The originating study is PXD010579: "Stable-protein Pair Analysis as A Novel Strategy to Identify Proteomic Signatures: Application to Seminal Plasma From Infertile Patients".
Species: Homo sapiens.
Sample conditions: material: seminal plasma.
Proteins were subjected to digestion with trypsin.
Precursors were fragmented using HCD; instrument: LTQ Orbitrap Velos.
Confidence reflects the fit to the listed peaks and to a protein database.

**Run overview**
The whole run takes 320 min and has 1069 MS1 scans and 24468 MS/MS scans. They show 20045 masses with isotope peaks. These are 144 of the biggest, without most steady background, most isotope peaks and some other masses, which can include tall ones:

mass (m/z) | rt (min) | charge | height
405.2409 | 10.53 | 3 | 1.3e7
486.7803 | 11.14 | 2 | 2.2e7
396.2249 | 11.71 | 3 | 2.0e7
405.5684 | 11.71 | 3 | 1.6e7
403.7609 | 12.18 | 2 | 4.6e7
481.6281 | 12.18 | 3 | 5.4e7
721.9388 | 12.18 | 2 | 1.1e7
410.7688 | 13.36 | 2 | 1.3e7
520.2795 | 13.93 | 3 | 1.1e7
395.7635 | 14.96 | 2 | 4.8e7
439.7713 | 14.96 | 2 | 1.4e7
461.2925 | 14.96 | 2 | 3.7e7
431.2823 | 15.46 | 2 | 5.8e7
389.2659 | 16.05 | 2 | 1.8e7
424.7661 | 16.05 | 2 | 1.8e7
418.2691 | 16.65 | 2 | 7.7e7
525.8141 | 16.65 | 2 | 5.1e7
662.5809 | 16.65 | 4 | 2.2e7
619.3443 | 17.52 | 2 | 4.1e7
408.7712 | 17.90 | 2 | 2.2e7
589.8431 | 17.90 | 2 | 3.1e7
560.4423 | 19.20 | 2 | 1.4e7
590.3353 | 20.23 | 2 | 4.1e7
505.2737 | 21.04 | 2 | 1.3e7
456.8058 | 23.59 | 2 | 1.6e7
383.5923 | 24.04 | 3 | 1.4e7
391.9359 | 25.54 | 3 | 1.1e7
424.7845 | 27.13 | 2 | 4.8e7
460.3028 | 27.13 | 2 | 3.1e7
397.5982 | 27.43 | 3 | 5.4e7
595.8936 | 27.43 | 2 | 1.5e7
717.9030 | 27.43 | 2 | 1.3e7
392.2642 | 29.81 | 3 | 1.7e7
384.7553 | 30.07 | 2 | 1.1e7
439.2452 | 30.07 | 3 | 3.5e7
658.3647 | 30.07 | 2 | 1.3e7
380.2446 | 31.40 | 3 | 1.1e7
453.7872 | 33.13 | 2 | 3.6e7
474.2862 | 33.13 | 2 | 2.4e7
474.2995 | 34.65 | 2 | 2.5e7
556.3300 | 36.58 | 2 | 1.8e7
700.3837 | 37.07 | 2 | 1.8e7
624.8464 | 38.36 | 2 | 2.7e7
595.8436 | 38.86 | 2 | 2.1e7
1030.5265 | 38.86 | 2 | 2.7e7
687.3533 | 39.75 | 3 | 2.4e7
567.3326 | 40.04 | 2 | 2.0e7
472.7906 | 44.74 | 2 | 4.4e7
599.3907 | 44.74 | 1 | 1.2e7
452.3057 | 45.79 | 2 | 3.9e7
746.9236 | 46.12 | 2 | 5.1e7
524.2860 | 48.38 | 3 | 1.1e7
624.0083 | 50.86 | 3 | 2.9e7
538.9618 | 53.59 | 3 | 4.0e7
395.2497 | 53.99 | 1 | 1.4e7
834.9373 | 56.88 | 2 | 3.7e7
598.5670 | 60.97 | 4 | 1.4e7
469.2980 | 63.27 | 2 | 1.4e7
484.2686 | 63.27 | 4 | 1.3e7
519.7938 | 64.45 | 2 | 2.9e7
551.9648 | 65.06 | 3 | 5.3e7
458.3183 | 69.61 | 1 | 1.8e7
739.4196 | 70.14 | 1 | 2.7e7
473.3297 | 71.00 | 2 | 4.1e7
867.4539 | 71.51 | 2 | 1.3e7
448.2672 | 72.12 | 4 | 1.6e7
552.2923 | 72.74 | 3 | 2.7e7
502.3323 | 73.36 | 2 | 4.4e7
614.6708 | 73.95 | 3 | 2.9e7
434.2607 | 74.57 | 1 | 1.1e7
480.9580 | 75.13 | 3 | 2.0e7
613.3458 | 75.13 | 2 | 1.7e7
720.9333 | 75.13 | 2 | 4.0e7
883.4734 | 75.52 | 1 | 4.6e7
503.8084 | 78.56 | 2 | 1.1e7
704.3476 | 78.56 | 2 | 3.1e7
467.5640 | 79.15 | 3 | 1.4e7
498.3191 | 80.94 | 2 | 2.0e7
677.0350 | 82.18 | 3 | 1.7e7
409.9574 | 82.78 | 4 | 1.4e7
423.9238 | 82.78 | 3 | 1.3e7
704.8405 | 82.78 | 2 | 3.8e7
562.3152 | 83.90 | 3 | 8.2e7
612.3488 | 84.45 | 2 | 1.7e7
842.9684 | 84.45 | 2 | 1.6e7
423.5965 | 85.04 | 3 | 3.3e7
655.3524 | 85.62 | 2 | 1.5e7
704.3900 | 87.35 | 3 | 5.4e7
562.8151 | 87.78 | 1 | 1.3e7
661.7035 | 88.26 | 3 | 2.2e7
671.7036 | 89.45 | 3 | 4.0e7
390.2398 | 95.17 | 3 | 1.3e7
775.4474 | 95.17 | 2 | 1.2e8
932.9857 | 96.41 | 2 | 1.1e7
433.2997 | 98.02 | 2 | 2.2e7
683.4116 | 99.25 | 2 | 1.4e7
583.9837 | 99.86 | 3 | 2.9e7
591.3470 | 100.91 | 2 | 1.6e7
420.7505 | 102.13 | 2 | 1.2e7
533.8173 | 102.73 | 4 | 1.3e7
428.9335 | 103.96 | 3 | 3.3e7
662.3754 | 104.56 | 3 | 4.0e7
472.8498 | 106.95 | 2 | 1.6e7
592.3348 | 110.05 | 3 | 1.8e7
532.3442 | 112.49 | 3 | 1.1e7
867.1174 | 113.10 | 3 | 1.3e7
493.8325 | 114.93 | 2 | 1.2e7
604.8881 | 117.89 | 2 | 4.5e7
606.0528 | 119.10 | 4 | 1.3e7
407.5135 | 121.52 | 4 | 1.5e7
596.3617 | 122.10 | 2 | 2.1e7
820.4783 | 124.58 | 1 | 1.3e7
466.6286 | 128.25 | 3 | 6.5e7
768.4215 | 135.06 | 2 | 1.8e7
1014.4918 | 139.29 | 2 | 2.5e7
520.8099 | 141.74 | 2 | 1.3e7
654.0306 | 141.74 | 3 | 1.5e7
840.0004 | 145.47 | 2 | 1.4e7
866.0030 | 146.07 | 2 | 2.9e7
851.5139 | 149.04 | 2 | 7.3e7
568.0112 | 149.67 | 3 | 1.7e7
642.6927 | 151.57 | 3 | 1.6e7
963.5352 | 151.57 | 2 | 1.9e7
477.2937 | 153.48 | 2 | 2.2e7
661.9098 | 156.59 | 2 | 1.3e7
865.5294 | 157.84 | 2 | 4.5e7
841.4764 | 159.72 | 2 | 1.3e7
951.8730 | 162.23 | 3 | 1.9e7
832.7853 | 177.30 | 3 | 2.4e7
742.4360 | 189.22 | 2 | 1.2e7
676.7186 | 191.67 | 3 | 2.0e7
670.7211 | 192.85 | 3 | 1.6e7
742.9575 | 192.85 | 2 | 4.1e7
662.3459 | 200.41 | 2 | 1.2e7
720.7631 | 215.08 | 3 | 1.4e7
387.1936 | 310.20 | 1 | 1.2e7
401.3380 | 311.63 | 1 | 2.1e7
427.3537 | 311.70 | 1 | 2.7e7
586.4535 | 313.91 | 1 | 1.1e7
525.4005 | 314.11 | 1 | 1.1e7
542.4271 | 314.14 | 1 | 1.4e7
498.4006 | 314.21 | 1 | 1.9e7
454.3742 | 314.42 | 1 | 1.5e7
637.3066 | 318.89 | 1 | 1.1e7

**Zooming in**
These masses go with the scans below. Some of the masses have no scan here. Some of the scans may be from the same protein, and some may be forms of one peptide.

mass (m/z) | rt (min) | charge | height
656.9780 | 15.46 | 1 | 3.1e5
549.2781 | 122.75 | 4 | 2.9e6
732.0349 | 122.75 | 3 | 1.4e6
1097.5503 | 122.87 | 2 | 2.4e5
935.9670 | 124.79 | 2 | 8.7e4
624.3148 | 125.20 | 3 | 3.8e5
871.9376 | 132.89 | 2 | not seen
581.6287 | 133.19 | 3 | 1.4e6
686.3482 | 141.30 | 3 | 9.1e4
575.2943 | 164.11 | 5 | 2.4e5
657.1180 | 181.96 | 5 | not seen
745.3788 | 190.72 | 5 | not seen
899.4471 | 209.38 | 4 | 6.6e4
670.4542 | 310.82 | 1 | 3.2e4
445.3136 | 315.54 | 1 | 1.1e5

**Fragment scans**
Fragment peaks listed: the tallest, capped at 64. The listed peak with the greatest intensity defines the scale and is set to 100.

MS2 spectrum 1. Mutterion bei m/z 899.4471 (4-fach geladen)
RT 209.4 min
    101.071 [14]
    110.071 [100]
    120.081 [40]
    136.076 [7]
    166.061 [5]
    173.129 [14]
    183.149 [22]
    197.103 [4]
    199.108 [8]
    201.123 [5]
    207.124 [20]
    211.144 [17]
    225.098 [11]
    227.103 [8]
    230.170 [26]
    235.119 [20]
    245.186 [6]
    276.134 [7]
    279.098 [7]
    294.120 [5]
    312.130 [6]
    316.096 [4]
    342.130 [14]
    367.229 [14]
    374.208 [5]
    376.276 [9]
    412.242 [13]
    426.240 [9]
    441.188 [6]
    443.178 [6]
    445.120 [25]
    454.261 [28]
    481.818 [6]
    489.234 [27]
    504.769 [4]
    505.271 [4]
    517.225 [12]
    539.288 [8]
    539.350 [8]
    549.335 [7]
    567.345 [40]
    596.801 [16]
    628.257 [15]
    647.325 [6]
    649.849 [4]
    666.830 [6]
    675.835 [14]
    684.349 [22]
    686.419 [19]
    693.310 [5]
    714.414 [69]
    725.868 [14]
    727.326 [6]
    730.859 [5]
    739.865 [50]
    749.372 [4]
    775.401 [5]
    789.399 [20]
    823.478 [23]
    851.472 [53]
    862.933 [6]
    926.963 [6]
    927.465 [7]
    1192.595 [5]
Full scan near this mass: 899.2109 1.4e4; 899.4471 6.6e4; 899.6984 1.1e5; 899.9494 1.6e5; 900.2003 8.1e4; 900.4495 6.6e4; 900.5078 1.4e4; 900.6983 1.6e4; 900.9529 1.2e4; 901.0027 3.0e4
Labelled peaks: 245.186: y2, 666.830: y11^2+, 367.229: b1, 454.261: b2, 567.345: b3, 714.414: b4, 851.472: b5, 426.240: b5^2+, 539.288: b7^2+, 1192.595: b8, 596.801: b8^2+, 647.325: b9^2+, 675.835: b10^2+, 739.865: b11^2+, 789.399: b12^2+, 862.933: b13^2+, 926.963: b14^2+, 549.335: b3-H2O, 730.859: b11-H2O^2+, 539.350: a3, 686.419: a4, 823.478: a5, 173.129: internal-SL-CO, 183.149: internal-PL-CO, 197.103: internal-SH-CO, 199.108: internal-PE-CO, 201.123: internal-SL, 207.124: internal-HP-CO, 211.144: internal-PL, 225.098: internal-SH, 227.103: internal-PE, 235.119: internal-HP, 276.134: internal-FQ, 279.098: internal-YD, 294.120: internal-SHS-H2O, 312.130: internal-SHS, 342.130: internal-PED, 374.208: internal-PLY, 443.178: internal-PEDT, 489.234: internal-PLYD, 628.257: internal-PEDTGQ, 101.071: imm(Q), 110.071: imm(H), 120.081: imm(F), 136.076: imm(Y), 230.170: intact tag, 927.465: b14^2+ iso1
Peptide candidates:
- [TMT6plex]-HSLFHPEDTGQVFQVSHSFPHPLYDMSLL: 99%
From: Prostate-specific antigen (KLK3, P07288)

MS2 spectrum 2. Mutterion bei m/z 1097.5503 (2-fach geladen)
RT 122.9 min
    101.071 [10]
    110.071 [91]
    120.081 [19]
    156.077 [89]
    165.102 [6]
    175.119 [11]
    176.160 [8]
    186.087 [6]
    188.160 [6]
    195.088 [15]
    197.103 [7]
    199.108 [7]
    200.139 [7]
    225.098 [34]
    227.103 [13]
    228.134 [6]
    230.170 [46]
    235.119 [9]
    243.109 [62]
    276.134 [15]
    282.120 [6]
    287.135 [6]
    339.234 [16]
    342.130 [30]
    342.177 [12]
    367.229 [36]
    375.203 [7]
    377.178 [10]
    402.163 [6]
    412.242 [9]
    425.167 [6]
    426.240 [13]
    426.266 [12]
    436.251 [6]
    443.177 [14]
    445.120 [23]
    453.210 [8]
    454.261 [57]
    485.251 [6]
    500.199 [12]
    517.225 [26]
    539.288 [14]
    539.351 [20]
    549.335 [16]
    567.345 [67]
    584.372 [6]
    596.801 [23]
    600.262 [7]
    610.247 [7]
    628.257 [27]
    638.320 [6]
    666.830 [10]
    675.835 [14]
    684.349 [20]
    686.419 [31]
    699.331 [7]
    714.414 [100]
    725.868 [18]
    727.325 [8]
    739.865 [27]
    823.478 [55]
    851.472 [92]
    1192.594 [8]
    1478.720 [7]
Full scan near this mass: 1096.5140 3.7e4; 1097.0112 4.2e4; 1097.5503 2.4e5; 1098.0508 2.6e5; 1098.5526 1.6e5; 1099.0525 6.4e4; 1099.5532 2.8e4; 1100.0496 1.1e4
Compared with scan 1, the neutral mass is about 1400.67 Da lighter. Recurring here: that scan's b2, b3, b4, b5, b8, b8^2+, b10^2+ and b11^2+.
Labelled peaks: 156.077: y1, 243.109: y2, 342.177: y3, 367.229: b1, 454.261: b2, 567.345: b3, 714.414: b4, 851.472: b5, 1192.594: b8, 596.801: b8^2+, 675.835: b10^2+, 1478.720: b11, 739.865: b11^2+, 225.098: y2-H2O, 453.210: y4-NH3, 436.251: b2-H2O, 549.335: b3-H2O, 638.320: b9-H2O^2+, 666.830: b10-H2O^2+, 339.234: a1, 426.266: a2, 539.351: a3, 686.419: a4, 823.478: a5, 186.087: internal-GQ, 199.108: internal-PE-CO, 200.139: internal-QV-CO, 227.103: internal-PE, 228.134: internal-QV, 235.119: internal-HP, 276.134: internal-FQ, 287.135: internal-TGQ, 342.130: internal-PED, 375.203: internal-QVF, 402.163: internal-DTGQ, 443.177: internal-PEDT, 485.251: internal-SLFH, 500.199: internal-PEDTG, 628.257: internal-PEDTGQ, 101.071: imm(Q), 110.071: imm(H), 120.081: imm(F), 230.170: intact tag
Peptide candidates:
- [TMT6plex]-HSLFHPEDTGQVFQVSH: 99%
From: Prostate-specific antigen (KLK3, P07288)

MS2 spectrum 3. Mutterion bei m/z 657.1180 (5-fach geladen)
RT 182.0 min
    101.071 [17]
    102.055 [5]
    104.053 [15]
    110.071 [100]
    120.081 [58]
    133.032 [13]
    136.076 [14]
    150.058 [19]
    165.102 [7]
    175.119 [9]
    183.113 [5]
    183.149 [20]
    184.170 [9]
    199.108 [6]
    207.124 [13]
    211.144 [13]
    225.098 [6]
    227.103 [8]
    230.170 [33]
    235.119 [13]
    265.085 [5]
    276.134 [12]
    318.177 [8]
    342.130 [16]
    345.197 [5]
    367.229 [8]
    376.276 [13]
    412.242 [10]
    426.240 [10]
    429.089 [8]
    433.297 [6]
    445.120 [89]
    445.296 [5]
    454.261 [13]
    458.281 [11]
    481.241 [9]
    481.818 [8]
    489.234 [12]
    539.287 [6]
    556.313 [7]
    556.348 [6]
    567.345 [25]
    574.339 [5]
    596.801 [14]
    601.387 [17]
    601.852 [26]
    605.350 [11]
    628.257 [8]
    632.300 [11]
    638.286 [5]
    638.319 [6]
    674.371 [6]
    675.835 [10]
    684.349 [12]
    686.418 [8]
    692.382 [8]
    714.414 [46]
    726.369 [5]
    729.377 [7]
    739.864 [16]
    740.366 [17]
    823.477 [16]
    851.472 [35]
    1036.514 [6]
Against scan 1, this peptide measures about 313.21 Da lighter. The peaks in common include that scan's b3, b4, b5, b5^2+, b7^2+, b8^2+, b10^2+ and b11^2+.
Labelled peaks: 150.058: y1, 265.085: y2, 638.286: y5, 367.229: b1, 454.261: b2, 567.345: b3, 714.414: b4, 851.472: b5, 426.240: b5^2+, 539.287: b7^2+, 596.801: b8^2+, 675.835: b10^2+, 739.864: b11^2+, 638.319: b9-H2O^2+, 686.418: a4, 823.477: a5, 183.149: internal-PL-CO, 199.108: internal-PE-CO, 207.124: internal-HP-CO, 211.144: internal-PL, 225.098: internal-SH, 227.103: internal-PE, 235.119: internal-HP, 276.134: internal-FQ, 342.130: internal-PED, 489.234: internal-PLYD, 628.257: internal-PEDTGQ, 101.071: imm(Q), 102.055: imm(E), 104.053: imm(M), 110.071: imm(H), 120.081: imm(F), 136.076: imm(Y), 230.170: intact tag, 740.366: b11^2+ iso1
Peptide candidates:
- [TMT6plex]-HSLFHPEDTGQVFQVSHSFPHPLYDM: 90%
From: Prostate-specific antigen (KLK3, P07288)

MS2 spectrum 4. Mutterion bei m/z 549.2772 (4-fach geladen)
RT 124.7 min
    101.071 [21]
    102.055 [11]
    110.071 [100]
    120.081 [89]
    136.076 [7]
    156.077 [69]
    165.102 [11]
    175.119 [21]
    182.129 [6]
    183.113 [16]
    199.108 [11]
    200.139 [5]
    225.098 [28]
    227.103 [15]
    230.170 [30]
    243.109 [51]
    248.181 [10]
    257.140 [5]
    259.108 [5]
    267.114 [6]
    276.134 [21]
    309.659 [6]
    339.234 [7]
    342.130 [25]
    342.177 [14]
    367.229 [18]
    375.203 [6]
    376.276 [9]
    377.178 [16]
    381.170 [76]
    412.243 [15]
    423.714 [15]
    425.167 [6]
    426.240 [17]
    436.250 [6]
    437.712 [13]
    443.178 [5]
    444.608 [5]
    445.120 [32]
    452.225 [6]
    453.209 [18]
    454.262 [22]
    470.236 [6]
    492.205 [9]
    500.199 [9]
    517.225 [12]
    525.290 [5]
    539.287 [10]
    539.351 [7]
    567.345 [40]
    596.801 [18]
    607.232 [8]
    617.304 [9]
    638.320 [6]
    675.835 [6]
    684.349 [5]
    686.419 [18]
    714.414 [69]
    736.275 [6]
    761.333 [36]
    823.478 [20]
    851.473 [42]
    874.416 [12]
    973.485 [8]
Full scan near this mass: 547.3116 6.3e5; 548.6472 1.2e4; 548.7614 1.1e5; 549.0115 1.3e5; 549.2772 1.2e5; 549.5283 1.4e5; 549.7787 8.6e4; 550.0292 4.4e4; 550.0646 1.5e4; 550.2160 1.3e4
Same neutral mass as scan 2, at another charge, but 2 min later. Shared peaks include scan 2's b3, b4, b5, b8^2+, b10^2+, y1, y2 and y3.
Labelled peaks: 156.077: y1, 243.109: y2, 342.177: y3, 470.236: y4, 617.304: y5, 367.229: b1, 454.262: b2, 567.345: b3, 714.414: b4, 851.473: b5, 426.240: b5^2+, 539.287: b7^2+, 596.801: b8^2+, 675.835: b10^2+, 225.098: y2-H2O, 452.225: y4-H2O, 453.209: y4-NH3, 436.250: b2-H2O, 638.320: b9-H2O^2+, 339.234: a1, 539.351: a3, 686.419: a4, 823.478: a5, 199.108: internal-PE-CO, 227.103: internal-PE, 276.134: internal-FQ, 342.130: internal-PED, 375.203: internal-QVF, 443.178: internal-PEDT, 500.199: internal-PEDTG, 101.071: imm(Q), 102.055: imm(E), 110.071: imm(H), 120.081: imm(F), 230.170: intact tag
Peptide candidates:
- [TMT6plex]-HSLFHPEDTGQVFQVSH: 99%
From: Prostate-specific antigen (KLK3, P07288)

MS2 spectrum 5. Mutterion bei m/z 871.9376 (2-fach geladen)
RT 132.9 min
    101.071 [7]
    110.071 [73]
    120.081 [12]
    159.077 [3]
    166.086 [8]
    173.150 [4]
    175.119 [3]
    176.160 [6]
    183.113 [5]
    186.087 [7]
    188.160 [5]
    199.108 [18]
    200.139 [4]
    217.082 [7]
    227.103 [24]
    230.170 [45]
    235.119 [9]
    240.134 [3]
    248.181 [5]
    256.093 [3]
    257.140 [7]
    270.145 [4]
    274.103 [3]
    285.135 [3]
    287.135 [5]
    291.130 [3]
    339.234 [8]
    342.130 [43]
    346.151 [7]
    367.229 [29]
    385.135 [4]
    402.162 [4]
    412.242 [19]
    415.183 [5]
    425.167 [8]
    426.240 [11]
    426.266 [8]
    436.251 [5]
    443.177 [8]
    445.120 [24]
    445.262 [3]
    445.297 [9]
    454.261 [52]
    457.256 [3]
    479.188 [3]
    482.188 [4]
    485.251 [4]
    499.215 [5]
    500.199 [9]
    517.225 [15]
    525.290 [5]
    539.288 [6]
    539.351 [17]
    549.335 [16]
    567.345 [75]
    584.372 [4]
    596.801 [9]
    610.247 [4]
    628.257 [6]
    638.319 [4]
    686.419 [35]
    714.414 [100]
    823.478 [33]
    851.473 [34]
Against scan 4, the neutral mass is about 451.22 Da lighter. The peaks in common include that scan's b1, b2, b3, b4, b5, b7^2+ and b8^2+. Moved by the same mass: scan 4's y5 to 166.086 (y1 here).
Labelled peaks: 166.086: y1, 367.229: b1, 454.261: b2, 567.345: b3, 714.414: b4, 851.473: b5, 539.288: b7^2+, 596.801: b8^2+, 436.251: b2-H2O, 549.335: b3-H2O, 638.319: b9-H2O^2+, 339.234: a1, 426.266: a2, 539.351: a3, 686.419: a4, 823.478: a5, 159.077: internal-TG, 186.087: internal-GQ, 199.108: internal-PE-CO, 217.082: internal-DT, 227.103: internal-PE, 235.119: internal-HP, 256.093: internal-DTG-H2O, 257.140: internal-FH-CO, 274.103: internal-DTG, 285.135: internal-FH, 287.135: internal-TGQ, 342.130: internal-PED, 402.162: internal-DTGQ, 443.177: internal-PEDT, 479.188: internal-HPED, 485.251: internal-SLFH, 500.199: internal-PEDTG, 628.257: internal-PEDTGQ, 101.071: imm(Q), 110.071: imm(H), 120.081: imm(F), 230.170: intact tag
Peptide candidates:
- [TMT6plex]-HSLFHPEDTGQVF: 99%
From: Prostate-specific antigen (KLK3, P07288)

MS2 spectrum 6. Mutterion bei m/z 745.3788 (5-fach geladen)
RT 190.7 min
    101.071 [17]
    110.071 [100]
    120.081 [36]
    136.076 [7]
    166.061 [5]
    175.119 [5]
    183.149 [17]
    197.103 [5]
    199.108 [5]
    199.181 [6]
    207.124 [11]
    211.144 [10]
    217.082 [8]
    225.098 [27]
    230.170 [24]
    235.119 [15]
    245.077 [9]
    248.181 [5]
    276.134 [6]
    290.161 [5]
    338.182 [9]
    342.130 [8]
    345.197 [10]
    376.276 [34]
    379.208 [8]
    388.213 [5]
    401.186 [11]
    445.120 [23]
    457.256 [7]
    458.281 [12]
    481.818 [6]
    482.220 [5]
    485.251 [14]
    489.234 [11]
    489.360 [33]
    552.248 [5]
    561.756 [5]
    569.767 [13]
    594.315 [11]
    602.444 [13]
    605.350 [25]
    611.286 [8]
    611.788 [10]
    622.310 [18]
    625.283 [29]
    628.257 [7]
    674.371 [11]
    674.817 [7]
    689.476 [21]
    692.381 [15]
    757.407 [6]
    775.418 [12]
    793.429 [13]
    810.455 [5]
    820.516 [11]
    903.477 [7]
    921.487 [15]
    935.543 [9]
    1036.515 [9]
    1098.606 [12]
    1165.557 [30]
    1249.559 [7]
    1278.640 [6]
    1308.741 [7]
Labelled peaks: 376.276: y1, 489.360: y2, 602.444: y3, 689.476: y4, 820.516: y5, 935.543: y6, 1098.606: y7, 1308.741: y9, 225.098: b2, 338.182: b3, 485.251: b4, 622.310: b5, 482.220: b8^2+, 1249.559: b11, 625.283: b11^2+, 674.817: b12^2+, 552.248: b10-H2O^2+, 197.103: a2, 457.256: a4, 594.315: a5, 183.149: internal-PL-CO, 207.124: internal-HP-CO, 211.144: internal-PL, 217.082: internal-DT, 235.119: internal-HP, 245.077: internal-ED, 276.134: internal-FQ, 342.130: internal-PED, 489.234: internal-PLYD, 628.257: internal-PEDTGQ, 101.071: imm(Q), 110.071: imm(H), 120.081: imm(F), 136.076: imm(Y), 230.170: intact tag
Peptide candidates:
- HSLFHPEDTGQVFQVSHSFPHPLYDMSLLK[TMT6plex]: 99%
From: Prostate-specific antigen (KLK3, P07288)

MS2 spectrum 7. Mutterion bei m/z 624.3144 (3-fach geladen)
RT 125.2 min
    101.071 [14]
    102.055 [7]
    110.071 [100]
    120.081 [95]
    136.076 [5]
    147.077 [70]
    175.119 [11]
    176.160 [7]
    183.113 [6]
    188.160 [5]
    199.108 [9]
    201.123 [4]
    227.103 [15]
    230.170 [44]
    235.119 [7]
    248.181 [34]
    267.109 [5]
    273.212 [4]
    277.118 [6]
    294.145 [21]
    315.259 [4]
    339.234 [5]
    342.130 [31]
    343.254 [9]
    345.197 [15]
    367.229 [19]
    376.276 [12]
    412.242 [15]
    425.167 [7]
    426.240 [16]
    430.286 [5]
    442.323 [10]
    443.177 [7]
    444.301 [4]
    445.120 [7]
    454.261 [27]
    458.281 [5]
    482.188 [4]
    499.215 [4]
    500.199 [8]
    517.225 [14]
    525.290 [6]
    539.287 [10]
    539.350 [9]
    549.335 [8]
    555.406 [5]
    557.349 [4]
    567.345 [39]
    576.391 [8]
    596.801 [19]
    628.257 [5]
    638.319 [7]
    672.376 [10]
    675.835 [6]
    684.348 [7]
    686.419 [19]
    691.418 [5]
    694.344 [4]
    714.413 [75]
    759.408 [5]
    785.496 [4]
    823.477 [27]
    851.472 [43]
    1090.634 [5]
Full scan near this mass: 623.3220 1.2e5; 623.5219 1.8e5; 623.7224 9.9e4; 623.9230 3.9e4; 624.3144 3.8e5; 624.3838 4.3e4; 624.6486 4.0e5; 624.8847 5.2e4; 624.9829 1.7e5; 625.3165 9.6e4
Relative to scan 5, this peptide measures about 128.06 Da heavier. The peaks in common include scan 5's b1, b2, b3, b4, b5, b7^2+ and b8^2+. Shifted by that mass: scan 5's y1 to 294.145 (y2 here).
Labelled peaks: 147.077: y1, 294.145: y2, 367.229: b1, 454.261: b2, 567.345: b3, 714.413: b4, 851.472: b5, 426.240: b5^2+, 539.287: b7^2+, 596.801: b8^2+, 675.835: b10^2+, 277.118: y2-NH3, 549.335: b3-H2O, 638.319: b9-H2O^2+, 339.234: a1, 539.350: a3, 686.419: a4, 823.477: a5, 183.113: internal-SL-H2O, 199.108: internal-PE-CO, 201.123: internal-SL, 227.103: internal-PE, 235.119: internal-HP, 342.130: internal-PED, 443.177: internal-PEDT, 500.199: internal-PEDTG, 628.257: internal-PEDTGQ, 101.071: imm(Q), 102.055: imm(E), 110.071: imm(H), 120.081: imm(F), 230.170: intact tag
Peptide candidates:
- [TMT6plex]-HSLFHPEDTGQVFQ: 99%
From: Prostate-specific antigen (KLK3, P07288)

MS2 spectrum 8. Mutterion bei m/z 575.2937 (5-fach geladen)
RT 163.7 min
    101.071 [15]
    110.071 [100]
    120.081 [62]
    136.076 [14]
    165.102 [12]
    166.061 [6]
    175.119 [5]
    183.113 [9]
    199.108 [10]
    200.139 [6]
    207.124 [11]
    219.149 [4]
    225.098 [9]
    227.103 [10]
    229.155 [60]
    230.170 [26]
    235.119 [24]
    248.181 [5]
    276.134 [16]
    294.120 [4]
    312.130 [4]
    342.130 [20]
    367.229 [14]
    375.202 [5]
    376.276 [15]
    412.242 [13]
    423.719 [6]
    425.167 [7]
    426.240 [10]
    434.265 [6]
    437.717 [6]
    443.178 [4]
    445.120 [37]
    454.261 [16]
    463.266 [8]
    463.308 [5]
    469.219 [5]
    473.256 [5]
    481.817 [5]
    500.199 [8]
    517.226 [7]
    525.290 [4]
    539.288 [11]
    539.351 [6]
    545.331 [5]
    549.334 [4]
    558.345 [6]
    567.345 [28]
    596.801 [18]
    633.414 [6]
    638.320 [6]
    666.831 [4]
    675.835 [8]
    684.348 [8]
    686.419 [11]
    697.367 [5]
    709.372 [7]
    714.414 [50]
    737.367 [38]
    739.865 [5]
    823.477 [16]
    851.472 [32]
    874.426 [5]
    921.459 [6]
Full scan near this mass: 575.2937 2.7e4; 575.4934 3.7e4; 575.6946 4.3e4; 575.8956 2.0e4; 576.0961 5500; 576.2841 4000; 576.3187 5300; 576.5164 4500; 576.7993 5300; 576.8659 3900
Compared with scan 3, the neutral mass is about 409.12 Da lighter. Shared peaks include scan 3's b3, b4, b5, b5^2+, b7^2+, b8^2+, b10^2+ and b11^2+.
Labelled peaks: 229.155: y2, 463.266: y4, 697.367: y6, 921.459: y8, 367.229: b1, 454.261: b2, 567.345: b3, 714.414: b4, 851.472: b5, 426.240: b5^2+, 539.288: b7^2+, 596.801: b8^2+, 675.835: b10^2+, 739.865: b11^2+, 549.334: b3-H2O, 638.320: b9-H2O^2+, 666.831: b10-H2O^2+, 539.351: a3, 686.419: a4, 823.477: a5, 199.108: internal-PE-CO, 207.124: internal-HP-CO, 225.098: internal-SH, 227.103: internal-PE, 235.119: internal-HP, 276.134: internal-FQ, 294.120: internal-SHS-H2O, 312.130: internal-SHS, 342.130: internal-PED, 375.202: internal-QVF, 443.178: internal-PEDT, 469.219: internal-HSFP, 500.199: internal-PEDTG, 101.071: imm(Q), 110.071: imm(H), 120.081: imm(F), 230.170: intact tag
Peptide candidates:
- [TMT6plex]-HSLFHPEDTGQVFQVSHSFPHPL: 99%
From: Prostate-specific antigen (KLK3, P07288)

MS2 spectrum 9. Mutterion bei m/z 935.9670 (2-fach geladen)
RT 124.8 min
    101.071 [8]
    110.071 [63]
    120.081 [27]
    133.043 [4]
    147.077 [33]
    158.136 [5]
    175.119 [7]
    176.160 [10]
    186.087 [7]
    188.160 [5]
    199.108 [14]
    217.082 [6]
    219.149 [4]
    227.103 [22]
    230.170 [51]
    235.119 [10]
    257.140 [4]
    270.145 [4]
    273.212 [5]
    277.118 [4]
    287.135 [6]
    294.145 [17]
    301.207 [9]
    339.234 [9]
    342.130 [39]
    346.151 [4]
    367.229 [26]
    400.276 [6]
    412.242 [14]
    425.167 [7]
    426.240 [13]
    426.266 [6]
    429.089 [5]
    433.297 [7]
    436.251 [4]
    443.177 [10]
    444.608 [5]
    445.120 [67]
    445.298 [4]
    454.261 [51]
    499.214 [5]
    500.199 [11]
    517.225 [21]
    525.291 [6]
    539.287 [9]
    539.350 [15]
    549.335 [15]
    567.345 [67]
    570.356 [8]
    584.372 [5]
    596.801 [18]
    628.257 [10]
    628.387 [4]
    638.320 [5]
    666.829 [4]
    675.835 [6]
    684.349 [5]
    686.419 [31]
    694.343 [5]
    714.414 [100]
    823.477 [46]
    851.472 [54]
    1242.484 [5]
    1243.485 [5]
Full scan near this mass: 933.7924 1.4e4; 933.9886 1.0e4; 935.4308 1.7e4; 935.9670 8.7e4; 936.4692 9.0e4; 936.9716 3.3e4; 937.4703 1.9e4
Same neutral mass as scan 7, in a different charge state and at about the same time. The peaks in common include that scan's b3, b4, b5, b7^2+, b8^2+, b10^2+, y1 and y2.
Labelled peaks: 147.077: y1, 294.145: y2, 367.229: b1, 454.261: b2, 567.345: b3, 714.414: b4, 851.472: b5, 539.287: b7^2+, 596.801: b8^2+, 675.835: b10^2+, 277.118: y2-NH3, 436.251: b2-H2O, 549.335: b3-H2O, 638.320: b9-H2O^2+, 666.829: b10-H2O^2+, 339.234: a1, 426.266: a2, 539.350: a3, 686.419: a4, 823.477: a5, 186.087: internal-GQ, 199.108: internal-PE-CO, 217.082: internal-DT, 227.103: internal-PE, 235.119: internal-HP, 287.135: internal-TGQ, 342.130: internal-PED, 443.177: internal-PEDT, 500.199: internal-PEDTG, 628.257: internal-PEDTGQ, 101.071: imm(Q), 110.071: imm(H), 120.081: imm(F), 230.170: intact tag
Peptide candidates:
- [TMT6plex]-HSLFHPEDTGQVFQ: 99%
From: Prostate-specific antigen (KLK3, P07288)

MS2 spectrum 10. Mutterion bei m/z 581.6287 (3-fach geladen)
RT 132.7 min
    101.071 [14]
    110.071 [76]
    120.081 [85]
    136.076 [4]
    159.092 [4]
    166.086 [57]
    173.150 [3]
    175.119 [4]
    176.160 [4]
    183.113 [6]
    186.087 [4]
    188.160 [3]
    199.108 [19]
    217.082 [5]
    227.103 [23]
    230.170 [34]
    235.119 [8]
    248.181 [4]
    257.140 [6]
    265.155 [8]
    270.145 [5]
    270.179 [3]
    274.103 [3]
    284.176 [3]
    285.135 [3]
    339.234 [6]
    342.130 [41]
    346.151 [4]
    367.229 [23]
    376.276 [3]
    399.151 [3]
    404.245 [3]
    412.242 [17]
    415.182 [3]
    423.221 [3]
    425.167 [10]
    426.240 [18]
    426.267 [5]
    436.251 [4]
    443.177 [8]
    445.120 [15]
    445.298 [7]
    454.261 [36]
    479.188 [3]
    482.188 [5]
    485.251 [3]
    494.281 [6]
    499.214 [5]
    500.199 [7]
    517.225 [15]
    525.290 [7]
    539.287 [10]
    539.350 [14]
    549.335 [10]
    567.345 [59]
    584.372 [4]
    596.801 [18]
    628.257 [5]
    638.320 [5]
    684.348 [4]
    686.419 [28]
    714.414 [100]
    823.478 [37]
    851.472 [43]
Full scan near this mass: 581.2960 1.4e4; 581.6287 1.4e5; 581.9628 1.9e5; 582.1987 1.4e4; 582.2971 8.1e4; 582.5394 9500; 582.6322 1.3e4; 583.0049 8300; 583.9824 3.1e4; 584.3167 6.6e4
The same neutral mass as scan 5, in a different charge state and at about the same time. Shared peaks include that scan's b1, b2, b3, b4, b5, b7^2+, b8^2+ and y1.
Labelled peaks: 166.086: y1, 265.155: y2, 367.229: b1, 454.261: b2, 567.345: b3, 284.176: b3^2+, 714.414: b4, 851.472: b5, 426.240: b5^2+, 539.287: b7^2+, 596.801: b8^2+, 436.251: b2-H2O, 549.335: b3-H2O, 638.320: b9-H2O^2+, 339.234: a1, 426.267: a2, 539.350: a3, 686.419: a4, 823.478: a5, 186.087: internal-GQ, 199.108: internal-PE-CO, 217.082: internal-DT, 227.103: internal-PE, 235.119: internal-HP, 257.140: internal-FH-CO, 274.103: internal-DTG, 285.135: internal-FH, 342.130: internal-PED, 443.177: internal-PEDT, 479.188: internal-HPED, 485.251: internal-SLFH, 500.199: internal-PEDTG, 628.257: internal-PEDTGQ, 101.071: imm(Q), 110.071: imm(H), 120.081: imm(F), 230.170: intact tag
Peptide candidates:
- [TMT6plex]-HSLFHPEDTGQVF: 99%
From: Prostate-specific antigen (KLK3, P07288)

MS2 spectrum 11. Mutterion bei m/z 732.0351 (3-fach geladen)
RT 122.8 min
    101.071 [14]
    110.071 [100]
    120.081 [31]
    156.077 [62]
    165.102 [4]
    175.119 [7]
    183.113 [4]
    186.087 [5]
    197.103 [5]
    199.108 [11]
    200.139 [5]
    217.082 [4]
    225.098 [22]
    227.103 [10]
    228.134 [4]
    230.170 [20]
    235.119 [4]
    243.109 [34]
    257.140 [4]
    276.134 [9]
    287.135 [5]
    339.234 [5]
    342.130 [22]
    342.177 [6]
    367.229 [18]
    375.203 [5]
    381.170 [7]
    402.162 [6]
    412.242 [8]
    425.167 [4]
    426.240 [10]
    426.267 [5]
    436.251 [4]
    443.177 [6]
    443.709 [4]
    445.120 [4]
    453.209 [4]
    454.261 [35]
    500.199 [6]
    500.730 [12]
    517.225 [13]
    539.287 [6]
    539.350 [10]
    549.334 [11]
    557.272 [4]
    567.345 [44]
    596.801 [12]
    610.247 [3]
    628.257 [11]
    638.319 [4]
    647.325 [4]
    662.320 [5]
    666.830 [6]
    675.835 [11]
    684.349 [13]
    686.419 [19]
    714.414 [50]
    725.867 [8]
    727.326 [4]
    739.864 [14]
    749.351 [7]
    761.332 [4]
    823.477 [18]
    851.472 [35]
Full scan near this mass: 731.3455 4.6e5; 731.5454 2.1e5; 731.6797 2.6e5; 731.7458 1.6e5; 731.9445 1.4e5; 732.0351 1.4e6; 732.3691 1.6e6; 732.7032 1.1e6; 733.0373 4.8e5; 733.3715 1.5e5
The same neutral mass as scan 2, at another charge and at about the same time. Recurring here: that scan's b4, b5, b8^2+, b10^2+, b11^2+, y1, y2 and y3.
Labelled peaks: 156.077: y1, 243.109: y2, 342.177: y3, 367.229: b1, 454.261: b2, 567.345: b3, 714.414: b4, 851.472: b5, 426.240: b5^2+, 539.287: b7^2+, 596.801: b8^2+, 647.325: b9^2+, 675.835: b10^2+, 739.864: b11^2+, 225.098: y2-H2O, 453.209: y4-NH3, 436.251: b2-H2O, 549.334: b3-H2O, 638.319: b9-H2O^2+, 666.830: b10-H2O^2+, 339.234: a1, 426.267: a2, 539.350: a3, 686.419: a4, 823.477: a5, 186.087: internal-GQ, 199.108: internal-PE-CO, 200.139: internal-QV-CO, 217.082: internal-DT, 227.103: internal-PE, 228.134: internal-QV, 235.119: internal-HP, 276.134: internal-FQ, 287.135: internal-TGQ, 342.130: internal-PED, 375.203: internal-QVF, 402.162: internal-DTGQ, 443.177: internal-PEDT, 500.199: internal-PEDTG, 628.257: internal-PEDTGQ, 101.071: imm(Q), 110.071: imm(H), 120.081: imm(F), 230.170: intact tag
Peptide candidates:
- [TMT6plex]-HSLFHPEDTGQVFQVSH: 99%
From: Prostate-specific antigen (KLK3, P07288)

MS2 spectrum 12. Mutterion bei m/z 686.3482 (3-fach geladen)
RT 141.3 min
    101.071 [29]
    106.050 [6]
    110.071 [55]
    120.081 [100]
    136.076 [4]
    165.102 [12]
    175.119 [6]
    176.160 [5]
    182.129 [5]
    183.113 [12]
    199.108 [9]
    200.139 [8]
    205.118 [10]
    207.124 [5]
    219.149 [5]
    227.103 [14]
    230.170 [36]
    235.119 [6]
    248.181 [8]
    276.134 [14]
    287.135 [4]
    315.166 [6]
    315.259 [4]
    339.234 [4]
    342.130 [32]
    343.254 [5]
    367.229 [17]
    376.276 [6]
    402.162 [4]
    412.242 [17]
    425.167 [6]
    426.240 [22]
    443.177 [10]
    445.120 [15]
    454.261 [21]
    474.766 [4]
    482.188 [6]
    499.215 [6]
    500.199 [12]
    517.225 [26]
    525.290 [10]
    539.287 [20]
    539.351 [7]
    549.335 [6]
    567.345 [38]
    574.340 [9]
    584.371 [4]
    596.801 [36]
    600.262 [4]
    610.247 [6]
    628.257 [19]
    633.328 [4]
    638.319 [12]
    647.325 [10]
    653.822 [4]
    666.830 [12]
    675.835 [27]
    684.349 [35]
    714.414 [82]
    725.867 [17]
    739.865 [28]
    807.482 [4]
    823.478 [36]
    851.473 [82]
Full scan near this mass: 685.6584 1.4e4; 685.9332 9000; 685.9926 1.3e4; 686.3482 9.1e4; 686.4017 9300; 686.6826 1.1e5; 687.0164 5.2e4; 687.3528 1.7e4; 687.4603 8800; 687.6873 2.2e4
Against scan 4, the neutral mass is about 137.06 Da lighter. Shared peaks include that scan's b2, b3, b4, b5, b5^2+, b7^2+, b8^2+ and b10^2+. Shifted by that mass: scan 4's y2 to 106.050 (y1 here), y3 to 205.118 (y2 here).
Labelled peaks: 106.050: y1, 205.118: y2, 367.229: b1, 454.261: b2, 567.345: b3, 714.414: b4, 851.473: b5, 426.240: b5^2+, 474.766: b6^2+, 539.287: b7^2+, 596.801: b8^2+, 647.325: b9^2+, 675.835: b10^2+, 739.865: b11^2+, 315.166: y3-H2O, 549.335: b3-H2O, 638.319: b9-H2O^2+, 666.830: b10-H2O^2+, 339.234: a1, 539.351: a3, 823.478: a5, 199.108: internal-PE-CO, 207.124: internal-HP-CO, 227.103: internal-PE, 235.119: internal-HP, 276.134: internal-FQ, 287.135: internal-TGQ, 342.130: internal-PED, 402.162: internal-DTGQ, 443.177: internal-PEDT, 500.199: internal-PEDTG, 628.257: internal-PEDTGQ, 101.071: imm(Q), 110.071: imm(H), 120.081: imm(F), 230.170: intact tag
Peptide candidates:
- [TMT6plex]-HSLFHPEDTGQVFQVS: 99%
From: Prostate-specific antigen (KLK3, P07288)

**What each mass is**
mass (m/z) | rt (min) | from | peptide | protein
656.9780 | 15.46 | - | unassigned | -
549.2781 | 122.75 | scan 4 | [TMT6plex]-HSLFHPEDTGQVFQVSH | KLK3
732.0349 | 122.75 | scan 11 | [TMT6plex]-HSLFHPEDTGQVFQVSH | KLK3
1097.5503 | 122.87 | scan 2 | [TMT6plex]-HSLFHPEDTGQVFQVSH | KLK3
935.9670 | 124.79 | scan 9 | [TMT6plex]-HSLFHPEDTGQVFQ | KLK3
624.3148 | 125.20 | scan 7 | [TMT6plex]-HSLFHPEDTGQVFQ | KLK3
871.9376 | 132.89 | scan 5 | [TMT6plex]-HSLFHPEDTGQVF | KLK3
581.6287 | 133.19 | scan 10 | [TMT6plex]-HSLFHPEDTGQVF | KLK3
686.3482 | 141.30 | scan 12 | [TMT6plex]-HSLFHPEDTGQVFQVS | KLK3
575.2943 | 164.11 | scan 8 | [TMT6plex]-HSLFHPEDTGQVFQVSHSFPHPL | KLK3
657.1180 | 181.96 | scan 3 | [TMT6plex]-HSLFHPEDTGQVFQVSHSFPHPLYDM | KLK3
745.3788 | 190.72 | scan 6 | HSLFHPEDTGQVFQVSHSFPHPLYDMSLLK[TMT6plex] | KLK3
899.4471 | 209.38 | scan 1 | [TMT6plex]-HSLFHPEDTGQVFQVSHSFPHPLYDMSLL | KLK3
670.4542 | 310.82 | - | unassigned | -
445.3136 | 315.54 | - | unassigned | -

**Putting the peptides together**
- Scans 1, 2, 3, 4, 5, 6, 7, 8, 9, 10, 11 and 12: 8 peptides of Prostate-specific antigen (KLK3, P07288). These scans cover residues 78-107 of its 261 residues.